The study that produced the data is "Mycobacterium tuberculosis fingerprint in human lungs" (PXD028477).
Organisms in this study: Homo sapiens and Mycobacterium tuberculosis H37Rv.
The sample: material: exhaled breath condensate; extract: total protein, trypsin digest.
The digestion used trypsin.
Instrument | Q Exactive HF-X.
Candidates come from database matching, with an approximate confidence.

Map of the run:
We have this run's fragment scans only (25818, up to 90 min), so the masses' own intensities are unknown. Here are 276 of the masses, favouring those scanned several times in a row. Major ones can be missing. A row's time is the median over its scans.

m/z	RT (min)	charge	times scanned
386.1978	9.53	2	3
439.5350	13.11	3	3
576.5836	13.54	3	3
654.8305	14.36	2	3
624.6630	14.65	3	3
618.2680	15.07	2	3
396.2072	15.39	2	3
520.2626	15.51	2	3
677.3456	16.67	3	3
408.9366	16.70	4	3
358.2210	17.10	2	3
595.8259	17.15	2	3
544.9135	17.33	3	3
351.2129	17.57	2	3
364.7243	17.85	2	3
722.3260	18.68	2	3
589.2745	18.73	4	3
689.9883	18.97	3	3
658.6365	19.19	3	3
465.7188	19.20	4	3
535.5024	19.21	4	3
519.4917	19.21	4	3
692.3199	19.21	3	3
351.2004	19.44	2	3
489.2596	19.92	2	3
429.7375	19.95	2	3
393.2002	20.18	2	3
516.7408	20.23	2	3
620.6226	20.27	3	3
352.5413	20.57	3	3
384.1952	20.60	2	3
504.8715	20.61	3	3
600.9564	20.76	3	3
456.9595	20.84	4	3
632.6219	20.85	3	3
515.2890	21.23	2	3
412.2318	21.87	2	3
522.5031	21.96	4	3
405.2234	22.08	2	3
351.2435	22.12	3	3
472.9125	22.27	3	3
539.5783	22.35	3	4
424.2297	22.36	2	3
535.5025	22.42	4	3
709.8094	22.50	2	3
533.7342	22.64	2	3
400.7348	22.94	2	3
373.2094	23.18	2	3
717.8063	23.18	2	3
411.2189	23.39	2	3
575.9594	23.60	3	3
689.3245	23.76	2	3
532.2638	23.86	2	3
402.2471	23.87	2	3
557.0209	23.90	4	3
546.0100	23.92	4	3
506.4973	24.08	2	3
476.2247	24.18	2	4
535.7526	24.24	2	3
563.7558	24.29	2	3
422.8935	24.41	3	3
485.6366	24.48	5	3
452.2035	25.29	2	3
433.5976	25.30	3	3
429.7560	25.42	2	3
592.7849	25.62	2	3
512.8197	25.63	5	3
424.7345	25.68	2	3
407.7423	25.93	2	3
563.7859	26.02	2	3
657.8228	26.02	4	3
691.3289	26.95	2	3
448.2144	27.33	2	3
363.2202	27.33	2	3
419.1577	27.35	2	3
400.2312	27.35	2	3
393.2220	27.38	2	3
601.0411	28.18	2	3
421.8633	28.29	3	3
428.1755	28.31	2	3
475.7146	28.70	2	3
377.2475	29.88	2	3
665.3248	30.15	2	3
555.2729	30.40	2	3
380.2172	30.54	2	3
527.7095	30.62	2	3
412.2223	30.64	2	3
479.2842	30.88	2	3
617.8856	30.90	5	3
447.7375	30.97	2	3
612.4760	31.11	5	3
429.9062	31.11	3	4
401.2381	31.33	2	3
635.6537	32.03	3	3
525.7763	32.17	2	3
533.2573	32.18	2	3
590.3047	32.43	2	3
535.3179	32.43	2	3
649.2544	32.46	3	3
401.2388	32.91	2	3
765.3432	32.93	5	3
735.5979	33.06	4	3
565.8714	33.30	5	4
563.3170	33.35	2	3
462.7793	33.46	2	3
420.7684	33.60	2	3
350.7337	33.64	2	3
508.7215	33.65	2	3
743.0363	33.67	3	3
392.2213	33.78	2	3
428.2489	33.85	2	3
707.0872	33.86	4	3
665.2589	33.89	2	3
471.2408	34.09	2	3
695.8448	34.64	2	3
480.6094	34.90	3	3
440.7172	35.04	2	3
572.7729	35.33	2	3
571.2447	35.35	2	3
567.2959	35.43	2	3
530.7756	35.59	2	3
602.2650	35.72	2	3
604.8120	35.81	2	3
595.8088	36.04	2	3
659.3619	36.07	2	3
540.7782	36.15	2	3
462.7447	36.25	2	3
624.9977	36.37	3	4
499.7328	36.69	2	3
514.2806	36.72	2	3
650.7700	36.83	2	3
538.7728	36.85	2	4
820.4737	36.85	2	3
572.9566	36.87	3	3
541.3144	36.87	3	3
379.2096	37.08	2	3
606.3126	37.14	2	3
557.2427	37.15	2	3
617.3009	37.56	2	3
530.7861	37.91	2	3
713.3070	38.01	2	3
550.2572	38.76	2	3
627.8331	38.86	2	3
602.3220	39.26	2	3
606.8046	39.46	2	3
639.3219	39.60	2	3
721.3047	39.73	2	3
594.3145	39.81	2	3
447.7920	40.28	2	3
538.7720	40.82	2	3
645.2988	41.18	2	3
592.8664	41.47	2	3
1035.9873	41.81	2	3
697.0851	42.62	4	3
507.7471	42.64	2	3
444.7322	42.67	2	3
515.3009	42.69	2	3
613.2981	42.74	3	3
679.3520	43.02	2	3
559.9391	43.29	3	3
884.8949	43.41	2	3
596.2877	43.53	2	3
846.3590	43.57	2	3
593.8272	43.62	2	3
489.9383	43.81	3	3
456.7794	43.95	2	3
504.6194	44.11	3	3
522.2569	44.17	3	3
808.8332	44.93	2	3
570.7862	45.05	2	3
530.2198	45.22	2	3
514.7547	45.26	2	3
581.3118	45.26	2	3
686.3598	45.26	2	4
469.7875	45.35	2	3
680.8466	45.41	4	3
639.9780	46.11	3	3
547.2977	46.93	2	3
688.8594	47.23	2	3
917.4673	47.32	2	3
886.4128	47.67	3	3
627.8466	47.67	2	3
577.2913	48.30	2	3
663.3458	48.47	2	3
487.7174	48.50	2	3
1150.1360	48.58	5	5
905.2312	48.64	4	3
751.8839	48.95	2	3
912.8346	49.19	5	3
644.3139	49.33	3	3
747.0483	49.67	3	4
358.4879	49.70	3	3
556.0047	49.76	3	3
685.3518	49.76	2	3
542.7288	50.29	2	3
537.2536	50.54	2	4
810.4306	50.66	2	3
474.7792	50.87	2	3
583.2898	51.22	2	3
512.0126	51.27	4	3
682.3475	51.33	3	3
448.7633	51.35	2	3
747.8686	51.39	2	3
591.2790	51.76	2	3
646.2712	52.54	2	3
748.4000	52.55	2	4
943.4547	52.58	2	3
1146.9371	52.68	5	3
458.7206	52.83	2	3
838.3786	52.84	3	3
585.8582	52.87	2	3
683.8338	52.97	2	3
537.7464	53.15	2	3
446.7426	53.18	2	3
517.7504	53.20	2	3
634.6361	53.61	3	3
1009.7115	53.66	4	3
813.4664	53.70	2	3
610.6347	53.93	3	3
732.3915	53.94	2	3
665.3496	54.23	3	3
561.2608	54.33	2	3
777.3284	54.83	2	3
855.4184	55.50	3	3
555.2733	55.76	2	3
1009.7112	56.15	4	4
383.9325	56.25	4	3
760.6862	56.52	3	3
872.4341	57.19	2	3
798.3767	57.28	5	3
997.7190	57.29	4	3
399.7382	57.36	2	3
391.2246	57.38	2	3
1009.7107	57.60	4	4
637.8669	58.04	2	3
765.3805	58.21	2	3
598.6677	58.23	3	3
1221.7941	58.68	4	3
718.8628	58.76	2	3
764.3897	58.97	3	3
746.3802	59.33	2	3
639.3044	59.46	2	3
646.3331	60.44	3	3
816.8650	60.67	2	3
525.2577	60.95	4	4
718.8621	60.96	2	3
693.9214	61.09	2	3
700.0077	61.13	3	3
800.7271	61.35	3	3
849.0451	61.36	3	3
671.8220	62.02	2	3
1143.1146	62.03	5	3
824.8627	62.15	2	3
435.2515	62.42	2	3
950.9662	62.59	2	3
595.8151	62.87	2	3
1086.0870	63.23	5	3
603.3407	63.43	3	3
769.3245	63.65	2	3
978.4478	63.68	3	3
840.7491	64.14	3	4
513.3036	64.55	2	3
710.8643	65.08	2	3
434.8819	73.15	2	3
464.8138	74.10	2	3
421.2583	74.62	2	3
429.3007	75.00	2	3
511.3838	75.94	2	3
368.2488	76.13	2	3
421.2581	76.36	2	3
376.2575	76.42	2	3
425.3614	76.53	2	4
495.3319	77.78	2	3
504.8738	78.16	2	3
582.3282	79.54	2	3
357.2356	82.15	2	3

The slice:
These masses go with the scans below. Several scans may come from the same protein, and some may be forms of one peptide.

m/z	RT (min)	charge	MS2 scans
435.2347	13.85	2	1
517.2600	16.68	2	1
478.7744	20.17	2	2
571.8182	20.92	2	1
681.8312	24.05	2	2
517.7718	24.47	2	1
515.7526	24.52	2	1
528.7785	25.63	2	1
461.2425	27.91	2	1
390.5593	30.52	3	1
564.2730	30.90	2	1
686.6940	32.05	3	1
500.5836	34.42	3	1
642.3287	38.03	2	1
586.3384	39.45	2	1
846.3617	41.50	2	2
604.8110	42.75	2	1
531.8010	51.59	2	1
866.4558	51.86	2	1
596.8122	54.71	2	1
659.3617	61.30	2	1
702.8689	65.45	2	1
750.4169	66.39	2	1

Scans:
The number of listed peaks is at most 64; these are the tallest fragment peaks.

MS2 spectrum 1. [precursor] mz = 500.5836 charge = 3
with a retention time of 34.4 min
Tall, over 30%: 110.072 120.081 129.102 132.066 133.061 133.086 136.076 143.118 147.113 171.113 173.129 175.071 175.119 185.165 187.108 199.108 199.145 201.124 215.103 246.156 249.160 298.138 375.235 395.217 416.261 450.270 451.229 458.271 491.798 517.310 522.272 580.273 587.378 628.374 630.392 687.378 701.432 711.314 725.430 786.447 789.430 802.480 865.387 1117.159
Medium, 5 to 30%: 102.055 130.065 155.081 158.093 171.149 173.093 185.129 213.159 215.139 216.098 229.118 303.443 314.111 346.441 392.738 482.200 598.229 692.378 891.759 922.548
Best hit: IAEHEMPGLM[Oxidation]SLR
Conf.: 99%
Lower-ranked matches: nothing close
Source protein: Adenosylhomocysteinase (ahcY, P9WGV3, Mycobacterium tuberculosis)
Fragment ions: 175.119: y1, 375.235: y3, 522.272: y4, 692.378: y6, 789.430: y7, 395.217: y7^2, 185.129: b2, 451.229: b4, 580.273: b5, 711.314: b6, 865.387: b8, 158.093: y1-NH3, 458.271: y4-CH4SO, 628.374: y6-CH4SO, 725.430: y7-CH4SO, 102.055: imm E, 110.072: imm H
Probable second peptide in the scan: TPTALTALGR (2+), giving 199.108: b2, 416.261: y4, 517.310: y5, 630.392: y6, 701.432: y7, 802.480: y8

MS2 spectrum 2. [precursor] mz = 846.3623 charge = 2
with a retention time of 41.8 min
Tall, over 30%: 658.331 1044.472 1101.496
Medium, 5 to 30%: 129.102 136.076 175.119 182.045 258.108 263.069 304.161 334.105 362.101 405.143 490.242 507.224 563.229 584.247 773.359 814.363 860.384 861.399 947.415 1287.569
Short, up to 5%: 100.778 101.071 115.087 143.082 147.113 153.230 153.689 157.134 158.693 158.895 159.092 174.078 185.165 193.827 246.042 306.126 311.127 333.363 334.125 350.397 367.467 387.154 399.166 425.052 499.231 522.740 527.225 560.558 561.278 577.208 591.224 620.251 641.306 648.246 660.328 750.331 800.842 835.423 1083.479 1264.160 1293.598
Best hit: AADM[Oxidation]WGPSSDPAWER
Conf.: 99%
Lower-ranked matches: nothing close
Source protein: Diacylglycerol acyltransferase/mycolyltransferase Ag85B (fbpB, P9WQP1, Mycobacterium tuberculosis)
Fragment ions: 175.119: y1, 304.161: y2, 490.242: y3, 561.278: y4, 658.331: y5, 773.359: y6, 860.384: y7, 947.415: y8, 1044.472: y9, 522.740: y9^2, 1101.496: y10, 1287.569: y11, 143.082: b2, 258.108: b3, 405.143: b4, 591.224: b5, 648.246: b6, 641.306: y5-NH3, 1083.479: y10-H2O, 527.225: b5-CH4SO, 584.247: b6-CH4SO, 115.087: a2, 563.229: a5, 620.251: a6, 814.363: precursor-CH4SO^2, 263.069: internal DM[Oxidation], 334.105: internal ADM[Oxidation], 387.154: internal PSSD, 159.092: imm W

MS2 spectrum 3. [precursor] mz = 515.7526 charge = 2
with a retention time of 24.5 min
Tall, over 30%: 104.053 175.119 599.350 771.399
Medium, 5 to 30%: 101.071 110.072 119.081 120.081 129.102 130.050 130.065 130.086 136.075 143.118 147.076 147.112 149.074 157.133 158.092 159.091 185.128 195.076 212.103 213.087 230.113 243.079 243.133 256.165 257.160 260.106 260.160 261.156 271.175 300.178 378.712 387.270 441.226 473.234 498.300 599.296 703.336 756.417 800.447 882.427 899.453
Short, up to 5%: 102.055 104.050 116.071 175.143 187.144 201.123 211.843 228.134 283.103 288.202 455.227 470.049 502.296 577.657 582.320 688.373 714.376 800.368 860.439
Best hit: MQGDPDVLR
Conf.: 99%
Lower-ranked matches: nothing close
Source protein: Bacterioferritin BfrA (bfr, P9WPQ9, Mycobacterium tuberculosis)
Fragment ions: 175.119: y1, 288.202: y2, 387.270: y3, 502.296: y4, 599.350: y5, 300.178: y5^2, 714.376: y6, 771.399: y7, 899.453: y8, 260.106: b2, 158.092: y1-NH3, 271.175: y2-NH3, 582.320: y5-NH3, 882.427: y8-NH3, 441.226: y8-H2O^2, 243.079: b2-NH3, 213.087: internal DP, 101.071: imm Q, 104.053: imm M

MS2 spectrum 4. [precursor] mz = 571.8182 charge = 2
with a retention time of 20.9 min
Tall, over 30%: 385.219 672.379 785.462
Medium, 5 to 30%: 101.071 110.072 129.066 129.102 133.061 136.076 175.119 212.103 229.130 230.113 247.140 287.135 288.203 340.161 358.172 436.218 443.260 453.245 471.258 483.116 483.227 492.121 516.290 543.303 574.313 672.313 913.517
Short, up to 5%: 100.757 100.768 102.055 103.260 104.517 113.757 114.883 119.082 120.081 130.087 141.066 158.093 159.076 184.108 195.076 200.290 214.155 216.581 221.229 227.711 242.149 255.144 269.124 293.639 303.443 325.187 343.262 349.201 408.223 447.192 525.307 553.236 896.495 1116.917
Best hit: AGTQIVGGVNAR
Conf.: 99%
Lower-ranked matches: nothing close
Source protein: Succinate--CoA ligase [ADP-forming] subunit alpha (sucD, P9WGC7, Mycobacterium tuberculosis)
Fragment ions: 175.119: y1, 516.290: y5, 672.379: y7, 785.462: y8, 913.517: y9, 129.066: b2, 230.113: b3, 358.172: b4, 471.258: b5, 158.093: y1-NH3, 229.130: y2-NH3, 896.495: y9-NH3, 212.103: b3-H2O, 340.161: b4-H2O, 453.245: b5-H2O, 101.071: a2, 443.260: a5, 141.066: internal GT-H2O, 159.076: internal GT, 214.155: internal QI-CO, 242.149: internal QI, 269.124: internal GTQ-H2O, 287.135: internal GTQ

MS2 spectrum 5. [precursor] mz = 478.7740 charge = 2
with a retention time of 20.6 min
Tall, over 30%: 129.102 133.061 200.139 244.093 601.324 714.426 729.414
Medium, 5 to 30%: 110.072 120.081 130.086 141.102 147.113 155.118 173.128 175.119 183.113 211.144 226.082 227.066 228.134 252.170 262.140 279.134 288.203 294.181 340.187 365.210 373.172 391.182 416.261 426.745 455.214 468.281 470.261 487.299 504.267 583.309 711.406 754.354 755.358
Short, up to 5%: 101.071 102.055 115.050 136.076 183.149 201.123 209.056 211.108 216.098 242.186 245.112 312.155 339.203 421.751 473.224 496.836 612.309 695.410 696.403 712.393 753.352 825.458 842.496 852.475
Best hit: NIKPLEDK
Conf.: 99%
Lower-ranked matches: nothing close
Source protein: Co-chaperonin GroES (groES, P9WPE5, Mycobacterium tuberculosis)
Fragment ions: 147.113: y1, 262.140: y2, 391.182: y3, 504.267: y4, 601.324: y5, 729.414: y6, 365.210: y6^2, 842.496: y7, 421.751: y7^2, 228.134: b2, 695.410: b6, 129.102: y1-H2O, 130.086: y1-NH3, 245.112: y2-NH3, 373.172: y3-H2O, 583.309: y5-H2O, 711.406: y6-H2O, 712.393: y6-NH3, 211.108: b2-NH3, 339.203: b3-NH3, 200.139: a2, 470.261: precursor-NH3^2, 183.149: internal PL-CO, 211.144: internal PL, 242.186: internal IK, 340.187: internal PLE, 455.214: internal PLED, 468.281: internal KPLE, 102.055: imm E

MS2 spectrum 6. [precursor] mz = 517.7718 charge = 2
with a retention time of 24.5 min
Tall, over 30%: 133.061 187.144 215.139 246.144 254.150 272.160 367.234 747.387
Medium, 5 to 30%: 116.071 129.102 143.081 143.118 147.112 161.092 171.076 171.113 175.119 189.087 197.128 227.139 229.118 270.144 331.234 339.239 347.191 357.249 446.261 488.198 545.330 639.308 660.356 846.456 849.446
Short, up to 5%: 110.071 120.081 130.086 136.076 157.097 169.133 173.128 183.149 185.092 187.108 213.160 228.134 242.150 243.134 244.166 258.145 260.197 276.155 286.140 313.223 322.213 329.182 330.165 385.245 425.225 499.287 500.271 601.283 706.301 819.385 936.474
Best hit: STVSDVDALK
Conf.: 99%
Lower-ranked matches: nothing close
Source protein: Possible secreted protein (Rv0398c, P95206, Mycobacterium tuberculosis)
Fragment ions: 147.112: y1, 260.197: y2, 331.234: y3, 446.261: y4, 545.330: y5, 660.356: y6, 747.387: y7, 846.456: y8, 189.087: b2, 129.102: y1-H2O, 130.086: y1-NH3, 313.223: y3-H2O, 171.076: b2-H2O, 270.144: b3-H2O, 161.092: a2

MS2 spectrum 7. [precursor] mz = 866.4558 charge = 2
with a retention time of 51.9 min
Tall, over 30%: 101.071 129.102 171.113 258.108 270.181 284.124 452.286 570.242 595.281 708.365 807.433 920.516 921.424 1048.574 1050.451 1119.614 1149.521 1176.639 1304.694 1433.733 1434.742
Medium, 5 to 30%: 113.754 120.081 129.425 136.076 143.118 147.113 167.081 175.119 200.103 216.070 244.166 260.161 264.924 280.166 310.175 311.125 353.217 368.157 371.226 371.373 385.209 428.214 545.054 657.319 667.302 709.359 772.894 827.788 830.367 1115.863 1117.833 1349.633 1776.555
Best hit: VAQEQGAQLVLTGFDR
Conf.: 99%
Lower-ranked matches: nothing close
Source protein: Enoyl-[acyl-carrier-protein] reductase [NADH] (inhA, P9WGR1, Mycobacterium tuberculosis)
Fragment ions: 175.119: y1, 595.281: y5, 708.365: y6, 807.433: y7, 920.516: y8, 1048.574: y9, 1119.614: y10, 1176.639: y11, 1304.694: y12, 1433.733: y13, 171.113: b2, 428.214: b4, 772.894: y14-NH3^2, 667.302: b7-NH3, 143.118: a2, 371.226: internal VLTG, 101.071: imm Q, 120.081: imm F, 1434.742: y13 M+1

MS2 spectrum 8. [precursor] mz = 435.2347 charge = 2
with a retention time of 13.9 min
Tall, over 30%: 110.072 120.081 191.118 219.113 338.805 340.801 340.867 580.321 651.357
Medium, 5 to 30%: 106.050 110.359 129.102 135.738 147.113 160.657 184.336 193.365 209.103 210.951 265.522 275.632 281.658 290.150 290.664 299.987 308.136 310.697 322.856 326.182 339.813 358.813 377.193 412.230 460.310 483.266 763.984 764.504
Best hit: AFAPAHAGK
Conf.: 99%
Lower-ranked matches: nothing close
Source protein: 2-methylcitrate dehydratase (prpD, O06582, Mycobacterium tuberculosis)
Fragment ions: 147.113: y1, 412.230: y4, 483.266: y5, 580.321: y6, 290.664: y6^2, 651.357: y7, 326.182: y7^2, 219.113: b2, 290.150: b3, 129.102: y1-H2O, 191.118: a2, 209.103: internal AH, 377.193: internal APAH, 110.072: imm H, 120.081: imm F

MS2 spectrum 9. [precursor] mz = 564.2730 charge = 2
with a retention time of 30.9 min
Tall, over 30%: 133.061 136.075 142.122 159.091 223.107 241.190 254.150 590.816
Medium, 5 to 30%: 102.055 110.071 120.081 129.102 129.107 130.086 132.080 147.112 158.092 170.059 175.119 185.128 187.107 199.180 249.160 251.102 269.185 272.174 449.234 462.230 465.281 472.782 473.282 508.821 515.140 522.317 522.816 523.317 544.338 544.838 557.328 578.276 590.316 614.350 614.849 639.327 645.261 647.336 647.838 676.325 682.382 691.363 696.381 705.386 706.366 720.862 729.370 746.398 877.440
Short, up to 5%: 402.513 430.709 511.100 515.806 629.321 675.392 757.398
Best hit: SYWIENSTK
Conf.: 99%
Lower-ranked matches: nothing close
Source protein: Phenolphthiocerol/phthiocerol polyketide synthase subunit E (ppsE, P9WQE1, Mycobacterium tuberculosis)
Fragment ions: 147.112: y1, 449.234: y4, 578.276: y5, 691.363: y6, 877.440: y7, 251.102: b2, 129.102: y1-H2O, 130.086: y1-NH3, 430.709: y7-NH3^2, 223.107: a2, 102.055: imm E, 136.075: imm Y, 159.091: imm W

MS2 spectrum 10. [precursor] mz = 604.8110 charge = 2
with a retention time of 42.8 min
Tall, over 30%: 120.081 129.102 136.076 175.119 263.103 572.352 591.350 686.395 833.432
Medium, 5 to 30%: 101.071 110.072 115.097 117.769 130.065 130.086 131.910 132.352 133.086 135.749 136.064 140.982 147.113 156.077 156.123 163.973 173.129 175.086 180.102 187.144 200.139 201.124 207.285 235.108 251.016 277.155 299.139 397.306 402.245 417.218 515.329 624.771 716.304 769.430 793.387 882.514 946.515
Best hit: FDLM[Oxidation]NGIQVR
Conf.: 99%
Lower-ranked matches: nothing close
Source protein: Possible iron-regulated short-chain dehydrogenase/reductase (Rv3224, O05842, Mycobacterium tuberculosis)
Fragment ions: 175.119: y1, 402.245: y3, 515.329: y4, 572.352: y5, 686.395: y6, 833.432: y7, 417.218: y7^2, 946.515: y8, 263.103: b2, 769.430: y7-CH4SO, 882.514: y8-CH4SO, 235.108: a2, 101.071: imm Q, 120.081: imm F

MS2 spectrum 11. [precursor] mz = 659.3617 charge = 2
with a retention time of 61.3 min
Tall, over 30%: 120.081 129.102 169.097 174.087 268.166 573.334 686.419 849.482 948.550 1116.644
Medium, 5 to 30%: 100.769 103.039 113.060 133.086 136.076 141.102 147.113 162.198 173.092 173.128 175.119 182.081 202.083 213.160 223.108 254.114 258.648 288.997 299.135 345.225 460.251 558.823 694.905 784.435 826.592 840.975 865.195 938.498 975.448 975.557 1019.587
Best hit: NSPAVYLLDGLR
Conf.: 99%
Lower-ranked matches: nothing close
Source protein: Diacylglycerol acyltransferase/mycolyltransferase Ag85B (fbpB, P9WQP1, Mycobacterium tuberculosis)
Fragment ions: 175.119: y1, 345.225: y3, 460.251: y4, 573.334: y5, 686.419: y6, 849.482: y7, 948.550: y8, 1019.587: y9, 1116.644: y10, 558.823: y10^2, 202.083: b2, 299.135: b3, 174.087: a2, 141.102: internal PA-CO, 169.097: internal PA, 268.166: internal PAV, 136.076: imm Y

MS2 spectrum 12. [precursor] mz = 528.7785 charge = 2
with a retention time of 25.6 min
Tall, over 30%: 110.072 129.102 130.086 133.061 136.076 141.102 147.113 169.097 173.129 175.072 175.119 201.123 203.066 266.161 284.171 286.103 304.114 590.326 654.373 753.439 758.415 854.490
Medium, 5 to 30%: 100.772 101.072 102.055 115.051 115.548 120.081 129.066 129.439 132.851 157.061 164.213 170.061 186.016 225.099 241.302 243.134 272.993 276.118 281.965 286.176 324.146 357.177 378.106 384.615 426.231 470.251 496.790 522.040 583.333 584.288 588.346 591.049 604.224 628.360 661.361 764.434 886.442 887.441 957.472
Best hit: SDTVALWHK
Conf.: 99%
Lower-ranked matches: nothing close
Source protein: 2-methylcitrate dehydratase (prpD, O06582, Mycobacterium tuberculosis)
Fragment ions: 147.113: y1, 284.171: y2, 470.251: y3, 583.333: y4, 654.373: y5, 753.439: y6, 854.490: y7, 203.066: b2, 304.114: b3, 129.102: y1-H2O, 130.086: y1-NH3, 266.161: y2-H2O, 286.103: b3-H2O, 175.072: a2, 276.118: a3, 110.072: imm H

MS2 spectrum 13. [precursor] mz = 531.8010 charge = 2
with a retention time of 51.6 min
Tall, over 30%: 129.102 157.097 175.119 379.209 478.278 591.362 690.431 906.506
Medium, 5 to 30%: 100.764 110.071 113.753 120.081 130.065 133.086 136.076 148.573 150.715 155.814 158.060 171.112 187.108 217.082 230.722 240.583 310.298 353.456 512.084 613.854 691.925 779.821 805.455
Best hit: GVTDVIVGFR
Conf.: 99%
Lower-ranked matches: nothing close
Source protein: Uncharacterized protein Rv0940c (Rv0940c, P9WKP1, Mycobacterium tuberculosis)
Fragment ions: 175.119: y1, 379.209: y3, 478.278: y4, 591.362: y5, 690.431: y6, 805.455: y7, 906.506: y8, 157.097: b2, 129.102: a2, 217.082: internal TD, 120.081: imm F

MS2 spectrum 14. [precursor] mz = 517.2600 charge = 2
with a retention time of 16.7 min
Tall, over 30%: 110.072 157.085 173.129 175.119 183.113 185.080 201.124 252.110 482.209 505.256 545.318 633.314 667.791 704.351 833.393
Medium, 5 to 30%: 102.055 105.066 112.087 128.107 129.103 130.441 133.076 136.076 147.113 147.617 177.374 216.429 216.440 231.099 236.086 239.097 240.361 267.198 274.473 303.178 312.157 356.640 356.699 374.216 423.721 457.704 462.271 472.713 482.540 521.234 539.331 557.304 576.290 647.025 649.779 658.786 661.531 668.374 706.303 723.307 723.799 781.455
Best hit: VTEAGAMAAGR
Conf.: 99%
Lower-ranked matches: nothing close
Source protein: Fructose-1,6-bisphosphatase class 2 (glpX, P9WN21, Mycobacterium tuberculosis)
Fragment ions: 175.119: y1, 303.178: y3, 374.216: y4, 505.256: y5, 576.290: y6, 633.314: y7, 704.351: y8, 833.393: y9, 201.124: b2, 183.113: b2-H2O, 312.157: b3-H2O, 173.129: a2, 102.055: imm E, 112.087: imm R-NH3

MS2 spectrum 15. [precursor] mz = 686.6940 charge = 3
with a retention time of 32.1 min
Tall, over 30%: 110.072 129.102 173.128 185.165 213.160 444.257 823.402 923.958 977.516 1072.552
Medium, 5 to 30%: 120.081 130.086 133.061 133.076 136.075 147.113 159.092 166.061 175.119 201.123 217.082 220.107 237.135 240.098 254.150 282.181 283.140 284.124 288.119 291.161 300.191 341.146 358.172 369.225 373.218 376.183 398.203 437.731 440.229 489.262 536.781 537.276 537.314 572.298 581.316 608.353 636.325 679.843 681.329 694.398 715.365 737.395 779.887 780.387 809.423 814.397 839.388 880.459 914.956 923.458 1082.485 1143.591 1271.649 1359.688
Best hit: VISISEASGAAPTHEAPAPPR
Conf.: 99%
Lower-ranked matches: nothing close
Source protein: Probable conserved lipoprotein LpqG (lpqG, I6X7X3, Mycobacterium tuberculosis)
Fragment ions: 175.119: y1, 369.225: y3, 537.314: y5, 608.353: y6, 737.395: y7, 437.731: y8^2, 1072.552: y10, 536.781: y10^2, 1143.591: y11, 572.298: y11^2, 1271.649: y13, 636.325: y13^2, 679.843: y14^2, 715.365: y15^2, 779.887: y16^2, 823.402: y17^2, 923.458: y19^2, 213.160: b2, 300.191: b3, 814.397: y17-H2O^2, 282.181: b3-H2O, 185.165: a2, 173.128: internal IS-CO, 201.123: internal IS, 217.082: internal SE, 288.119: internal SEA, 110.072: imm H, 780.387: y16^2 M+1, 923.958: y19^2 M+1
Probable second peptide in the scan: WTNEHTAELPADLHAPTR (3+), giving 373.218: y3, 444.257: y4, 581.316: y5, 694.398: y6, 809.423: y7, 880.459: y8, 977.516: y9, 1082.485: b9

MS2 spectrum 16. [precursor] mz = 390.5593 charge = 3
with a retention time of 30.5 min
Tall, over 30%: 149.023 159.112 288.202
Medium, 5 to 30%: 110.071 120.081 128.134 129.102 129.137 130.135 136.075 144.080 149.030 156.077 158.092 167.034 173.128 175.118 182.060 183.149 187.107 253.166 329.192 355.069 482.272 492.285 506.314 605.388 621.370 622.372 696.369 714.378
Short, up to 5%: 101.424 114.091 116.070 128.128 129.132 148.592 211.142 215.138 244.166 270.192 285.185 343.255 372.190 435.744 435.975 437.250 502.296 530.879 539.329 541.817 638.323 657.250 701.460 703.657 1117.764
Best hit: SVLRPDVDLR
Conf.: 99%
Lower-ranked matches: nothing close
Source protein: Phenolphthiocerol/phthiocerol polyketide synthase subunit E (ppsE, P9WQE1, Mycobacterium tuberculosis)
Fragment ions: 175.118: y1, 288.202: y2, 502.296: y4, 714.378: y6, 435.744: y7^2, 492.285: y8^2, 541.817: y9^2, 187.107: b2, 158.092: y1-NH3, 270.192: y2-H2O, 696.369: y6-H2O, 159.112: a2, 482.272: internal LRPD

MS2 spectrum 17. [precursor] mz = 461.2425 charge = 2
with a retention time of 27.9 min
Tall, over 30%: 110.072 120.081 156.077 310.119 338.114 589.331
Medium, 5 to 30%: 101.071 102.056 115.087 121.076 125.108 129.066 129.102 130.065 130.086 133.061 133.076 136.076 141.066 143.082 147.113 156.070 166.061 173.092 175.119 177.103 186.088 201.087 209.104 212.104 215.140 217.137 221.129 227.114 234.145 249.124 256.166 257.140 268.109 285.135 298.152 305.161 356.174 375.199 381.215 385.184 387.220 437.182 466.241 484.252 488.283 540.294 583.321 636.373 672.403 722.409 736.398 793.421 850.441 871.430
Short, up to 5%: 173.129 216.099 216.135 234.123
Best hit: AGGFTLAER
Conf.: 99%
Lower-ranked matches: nothing close
Source protein: Bifunctional purine biosynthesis protein PurH (purH, P9WHM7, Mycobacterium tuberculosis)
Fragment ions: 175.119: y1, 375.199: y3, 488.283: y4, 589.331: y5, 736.398: y6, 793.421: y7, 850.441: y8, 129.066: b2, 186.088: b3, 101.071: a2, 102.056: imm E, 120.081: imm F

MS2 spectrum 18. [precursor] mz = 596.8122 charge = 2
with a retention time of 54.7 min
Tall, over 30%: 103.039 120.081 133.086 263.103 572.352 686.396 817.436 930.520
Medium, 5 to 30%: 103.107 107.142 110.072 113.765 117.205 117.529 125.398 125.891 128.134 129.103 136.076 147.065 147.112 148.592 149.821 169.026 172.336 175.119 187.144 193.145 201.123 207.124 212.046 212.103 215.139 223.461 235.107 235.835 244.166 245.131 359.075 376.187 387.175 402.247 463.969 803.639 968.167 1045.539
Against scan 10, the neutral mass is about 16.00 Da lighter. Recurring here: scan 10's b2, y1, y3, y5 and y6. Shifted by that mass: that scan's y7 to 817.436, y8 to 930.520.
Best hit: FDLMNGIQVR
Conf.: 99%
Lower-ranked matches: nothing close
Source protein: Possible iron-regulated short-chain dehydrogenase/reductase (Rv3224, O05842, Mycobacterium tuberculosis)
Fragment ions: 175.119: y1, 402.247: y3, 572.352: y5, 686.396: y6, 817.436: y7, 930.520: y8, 1045.539: y9, 263.103: b2, 376.187: b3, 235.107: a2, 245.131: internal LM, 120.081: imm F

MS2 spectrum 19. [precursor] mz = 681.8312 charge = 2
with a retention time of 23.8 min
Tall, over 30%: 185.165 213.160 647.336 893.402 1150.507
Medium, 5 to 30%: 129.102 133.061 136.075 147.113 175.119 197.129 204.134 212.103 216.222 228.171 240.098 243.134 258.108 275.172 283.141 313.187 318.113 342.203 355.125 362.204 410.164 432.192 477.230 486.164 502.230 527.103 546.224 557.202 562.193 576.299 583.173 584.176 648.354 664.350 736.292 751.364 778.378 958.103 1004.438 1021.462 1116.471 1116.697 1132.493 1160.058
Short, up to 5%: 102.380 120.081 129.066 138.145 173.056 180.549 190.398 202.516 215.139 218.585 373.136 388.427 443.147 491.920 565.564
Best hit: VIEQDMAVDSAGK
Conf.: 99%
Lower-ranked matches: nothing close
Source protein: Calcium dodecin (secE2, Q6MX43, Mycobacterium tuberculosis)
Fragment ions: 147.113: y1, 204.134: y2, 275.172: y3, 362.204: y4, 477.230: y5, 576.299: y6, 647.336: y7, 778.378: y8, 893.402: y9, 1021.462: y10, 1150.507: y11, 213.160: b2, 342.203: b3, 129.102: y1-H2O, 1004.438: y10-NH3, 502.230: y10-H2O^2, 1132.493: y11-H2O, 185.165: a2, 129.066: internal AG, 215.139: internal IE-CO, 240.098: internal EQ-H2O, 243.134: internal IE, 258.108: internal EQ, 318.113: internal DMA, 355.125: internal EQD-H2O, 373.136: internal EQD

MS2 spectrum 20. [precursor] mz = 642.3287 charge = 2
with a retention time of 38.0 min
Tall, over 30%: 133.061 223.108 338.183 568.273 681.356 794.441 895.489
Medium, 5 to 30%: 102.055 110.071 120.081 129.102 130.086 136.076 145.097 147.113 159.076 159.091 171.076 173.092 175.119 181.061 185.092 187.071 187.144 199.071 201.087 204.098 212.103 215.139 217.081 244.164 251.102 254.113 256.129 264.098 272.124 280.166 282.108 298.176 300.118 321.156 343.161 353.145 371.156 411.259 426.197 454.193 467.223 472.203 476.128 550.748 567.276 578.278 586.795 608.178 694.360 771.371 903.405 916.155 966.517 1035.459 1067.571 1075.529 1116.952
Best hit: ESTATLITEYR
Conf.: 99%
Lower-ranked matches: nothing close
Source protein: Large ribosomal subunit protein uL10 (rplJ, P9WHE7, Mycobacterium tuberculosis)
Fragment ions: 175.119: y1, 338.183: y2, 467.223: y3, 568.273: y4, 681.356: y5, 794.441: y6, 895.489: y7, 966.517: y8, 1067.571: y9, 217.081: b2, 321.156: y2-NH3, 199.071: b2-H2O, 300.118: b3-H2O, 371.156: b4-H2O, 472.203: b5-H2O, 102.055: a1, 145.097: internal TA-CO, 173.092: internal TA, 187.144: internal TL-CO, 215.139: internal TL, 136.076: imm Y

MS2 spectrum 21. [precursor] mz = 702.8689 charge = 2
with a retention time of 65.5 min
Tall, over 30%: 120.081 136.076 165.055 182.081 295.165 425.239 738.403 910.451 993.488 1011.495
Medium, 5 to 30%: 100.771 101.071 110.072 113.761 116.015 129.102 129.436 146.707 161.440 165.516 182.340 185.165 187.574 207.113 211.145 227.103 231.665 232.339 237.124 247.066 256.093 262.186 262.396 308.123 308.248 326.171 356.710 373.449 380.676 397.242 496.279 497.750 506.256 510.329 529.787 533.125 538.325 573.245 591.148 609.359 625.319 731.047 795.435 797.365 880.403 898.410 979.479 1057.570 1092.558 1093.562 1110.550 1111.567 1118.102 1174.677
Best hit: IPLDVAEGDTVIY
Conf.: 98%
Lower-ranked matches: nothing close
Source protein: Co-chaperonin GroES (groES, P9WPE5, Mycobacterium tuberculosis)
Fragment ions: 182.081: y1, 295.165: y2, 211.145: b2, 538.325: b5, 609.359: b6, 738.403: b7, 795.435: b8, 910.451: b9, 1011.495: b10, 1110.550: b11, 993.488: b10-H2O, 1092.558: b11-H2O, 510.329: a5, 326.171: internal PLD, 425.239: internal PLDV, 496.279: internal PLDVA, 625.319: internal PLDVAE, 136.076: imm Y, 1093.562: b11-H2O M+1

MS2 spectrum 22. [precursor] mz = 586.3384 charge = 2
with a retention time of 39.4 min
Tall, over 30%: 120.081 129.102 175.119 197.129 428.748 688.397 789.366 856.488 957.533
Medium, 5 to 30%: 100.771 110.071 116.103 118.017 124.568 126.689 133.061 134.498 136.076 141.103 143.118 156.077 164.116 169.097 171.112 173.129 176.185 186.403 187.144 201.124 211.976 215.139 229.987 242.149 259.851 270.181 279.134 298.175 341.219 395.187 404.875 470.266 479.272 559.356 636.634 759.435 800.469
Best hit: LTTPAEALVTR
Conf.: 99%
Lower-ranked matches: nothing close
Source protein: Dormancy associated translation inhibitor (Rv0079, P9WMA9, Mycobacterium tuberculosis)
Fragment ions: 175.119: y1, 559.356: y5, 688.397: y6, 759.435: y7, 856.488: y8, 428.748: y8^2, 957.533: y9, 479.272: y9^2, 215.139: b2, 470.266: y9-H2O^2, 197.129: b2-H2O, 298.175: b3-H2O, 187.144: a2, 141.103: internal PA-CO, 169.097: internal PA, 173.129: internal VT-CO, 201.124: internal VT

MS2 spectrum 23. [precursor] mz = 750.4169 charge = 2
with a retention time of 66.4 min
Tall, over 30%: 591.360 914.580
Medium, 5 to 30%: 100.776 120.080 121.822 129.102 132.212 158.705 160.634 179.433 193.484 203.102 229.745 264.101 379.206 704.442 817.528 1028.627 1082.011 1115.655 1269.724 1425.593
Best hit: TEGPSNPLILVFGR
Conf.: 99%
Lower-ranked matches: nothing close
Source protein: Uncharacterized protein Rv1352 (Rv1352, P9WM15, Mycobacterium tuberculosis)
Fragment ions: 379.206: y3, 591.360: y5, 704.442: y6, 817.528: y7, 914.580: y8, 1028.627: y9, 1115.655: y10, 1269.724: y12, 203.102: a2, 120.080: imm F

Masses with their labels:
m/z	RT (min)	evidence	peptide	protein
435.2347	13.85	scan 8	AFAPAHAGK	prpD
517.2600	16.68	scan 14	VTEAGAMAAGR	glpX
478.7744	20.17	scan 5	NIKPLEDK	groES
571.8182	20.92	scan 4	AGTQIVGGVNAR	sucD
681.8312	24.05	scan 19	VIEQDMAVDSAGK	secE2
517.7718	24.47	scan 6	STVSDVDALK	Possible secreted protein (P95206)
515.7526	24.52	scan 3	MQGDPDVLR	bfr
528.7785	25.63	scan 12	SDTVALWHK	prpD
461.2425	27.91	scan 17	AGGFTLAER	purH
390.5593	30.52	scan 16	SVLRPDVDLR	ppsE
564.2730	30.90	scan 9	SYWIENSTK	ppsE
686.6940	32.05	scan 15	VISISEASGAAPTHEAPAPPR	lpqG
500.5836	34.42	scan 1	IAEHEMPGLM[Oxidation]SLR	ahcY
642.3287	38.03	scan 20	ESTATLITEYR	rplJ
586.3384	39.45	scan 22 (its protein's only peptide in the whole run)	LTTPAEALVTR	Rv0079 (rests on one peptide)
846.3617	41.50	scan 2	AADM[Oxidation]WGPSSDPAWER	fbpB
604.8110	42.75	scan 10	FDLM[Oxidation]NGIQVR	Possible iron-regulated short-chain dehydrogenase/reductase (O05842)
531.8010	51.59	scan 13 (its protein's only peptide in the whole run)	GVTDVIVGFR	Rv0940c (rests on one peptide)
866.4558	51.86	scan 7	VAQEQGAQLVLTGFDR	inhA
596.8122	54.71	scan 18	FDLMNGIQVR	Possible iron-regulated short-chain dehydrogenase/reductase (O05842)
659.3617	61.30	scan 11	NSPAVYLLDGLR	fbpB
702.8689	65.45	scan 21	IPLDVAEGDTVIY	groES
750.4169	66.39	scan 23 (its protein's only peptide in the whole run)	TEGPSNPLILVFGR	Rv1352 (rests on one peptide)

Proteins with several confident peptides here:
- Scans 2 and 11: 2 peptides of Diacylglycerol acyltransferase/mycolyltransferase Ag85B (fbpB, P9WQP1, Mycobacterium tuberculosis). These scans cover residues 72-83 and 216-230 of its 325 residues.
- Scans 5 and 21: 2 peptides of Co-chaperonin GroES (groES, P9WPE5, Mycobacterium tuberculosis). These scans cover residues 5-12 and 59-71 of its 100 residues.
- Scans 8 and 12: 2 peptides of 2-methylcitrate dehydratase (prpD, O06582, Mycobacterium tuberculosis). These scans cover residues 241-249 and 400-408 of its 526 residues.
- Scans 9 and 16: 2 peptides of Phenolphthiocerol/phthiocerol polyketide synthase subunit E (ppsE, P9WQE1, Mycobacterium tuberculosis). These scans cover residues 1211-1219 and 1299-1308 of its 1488 residues.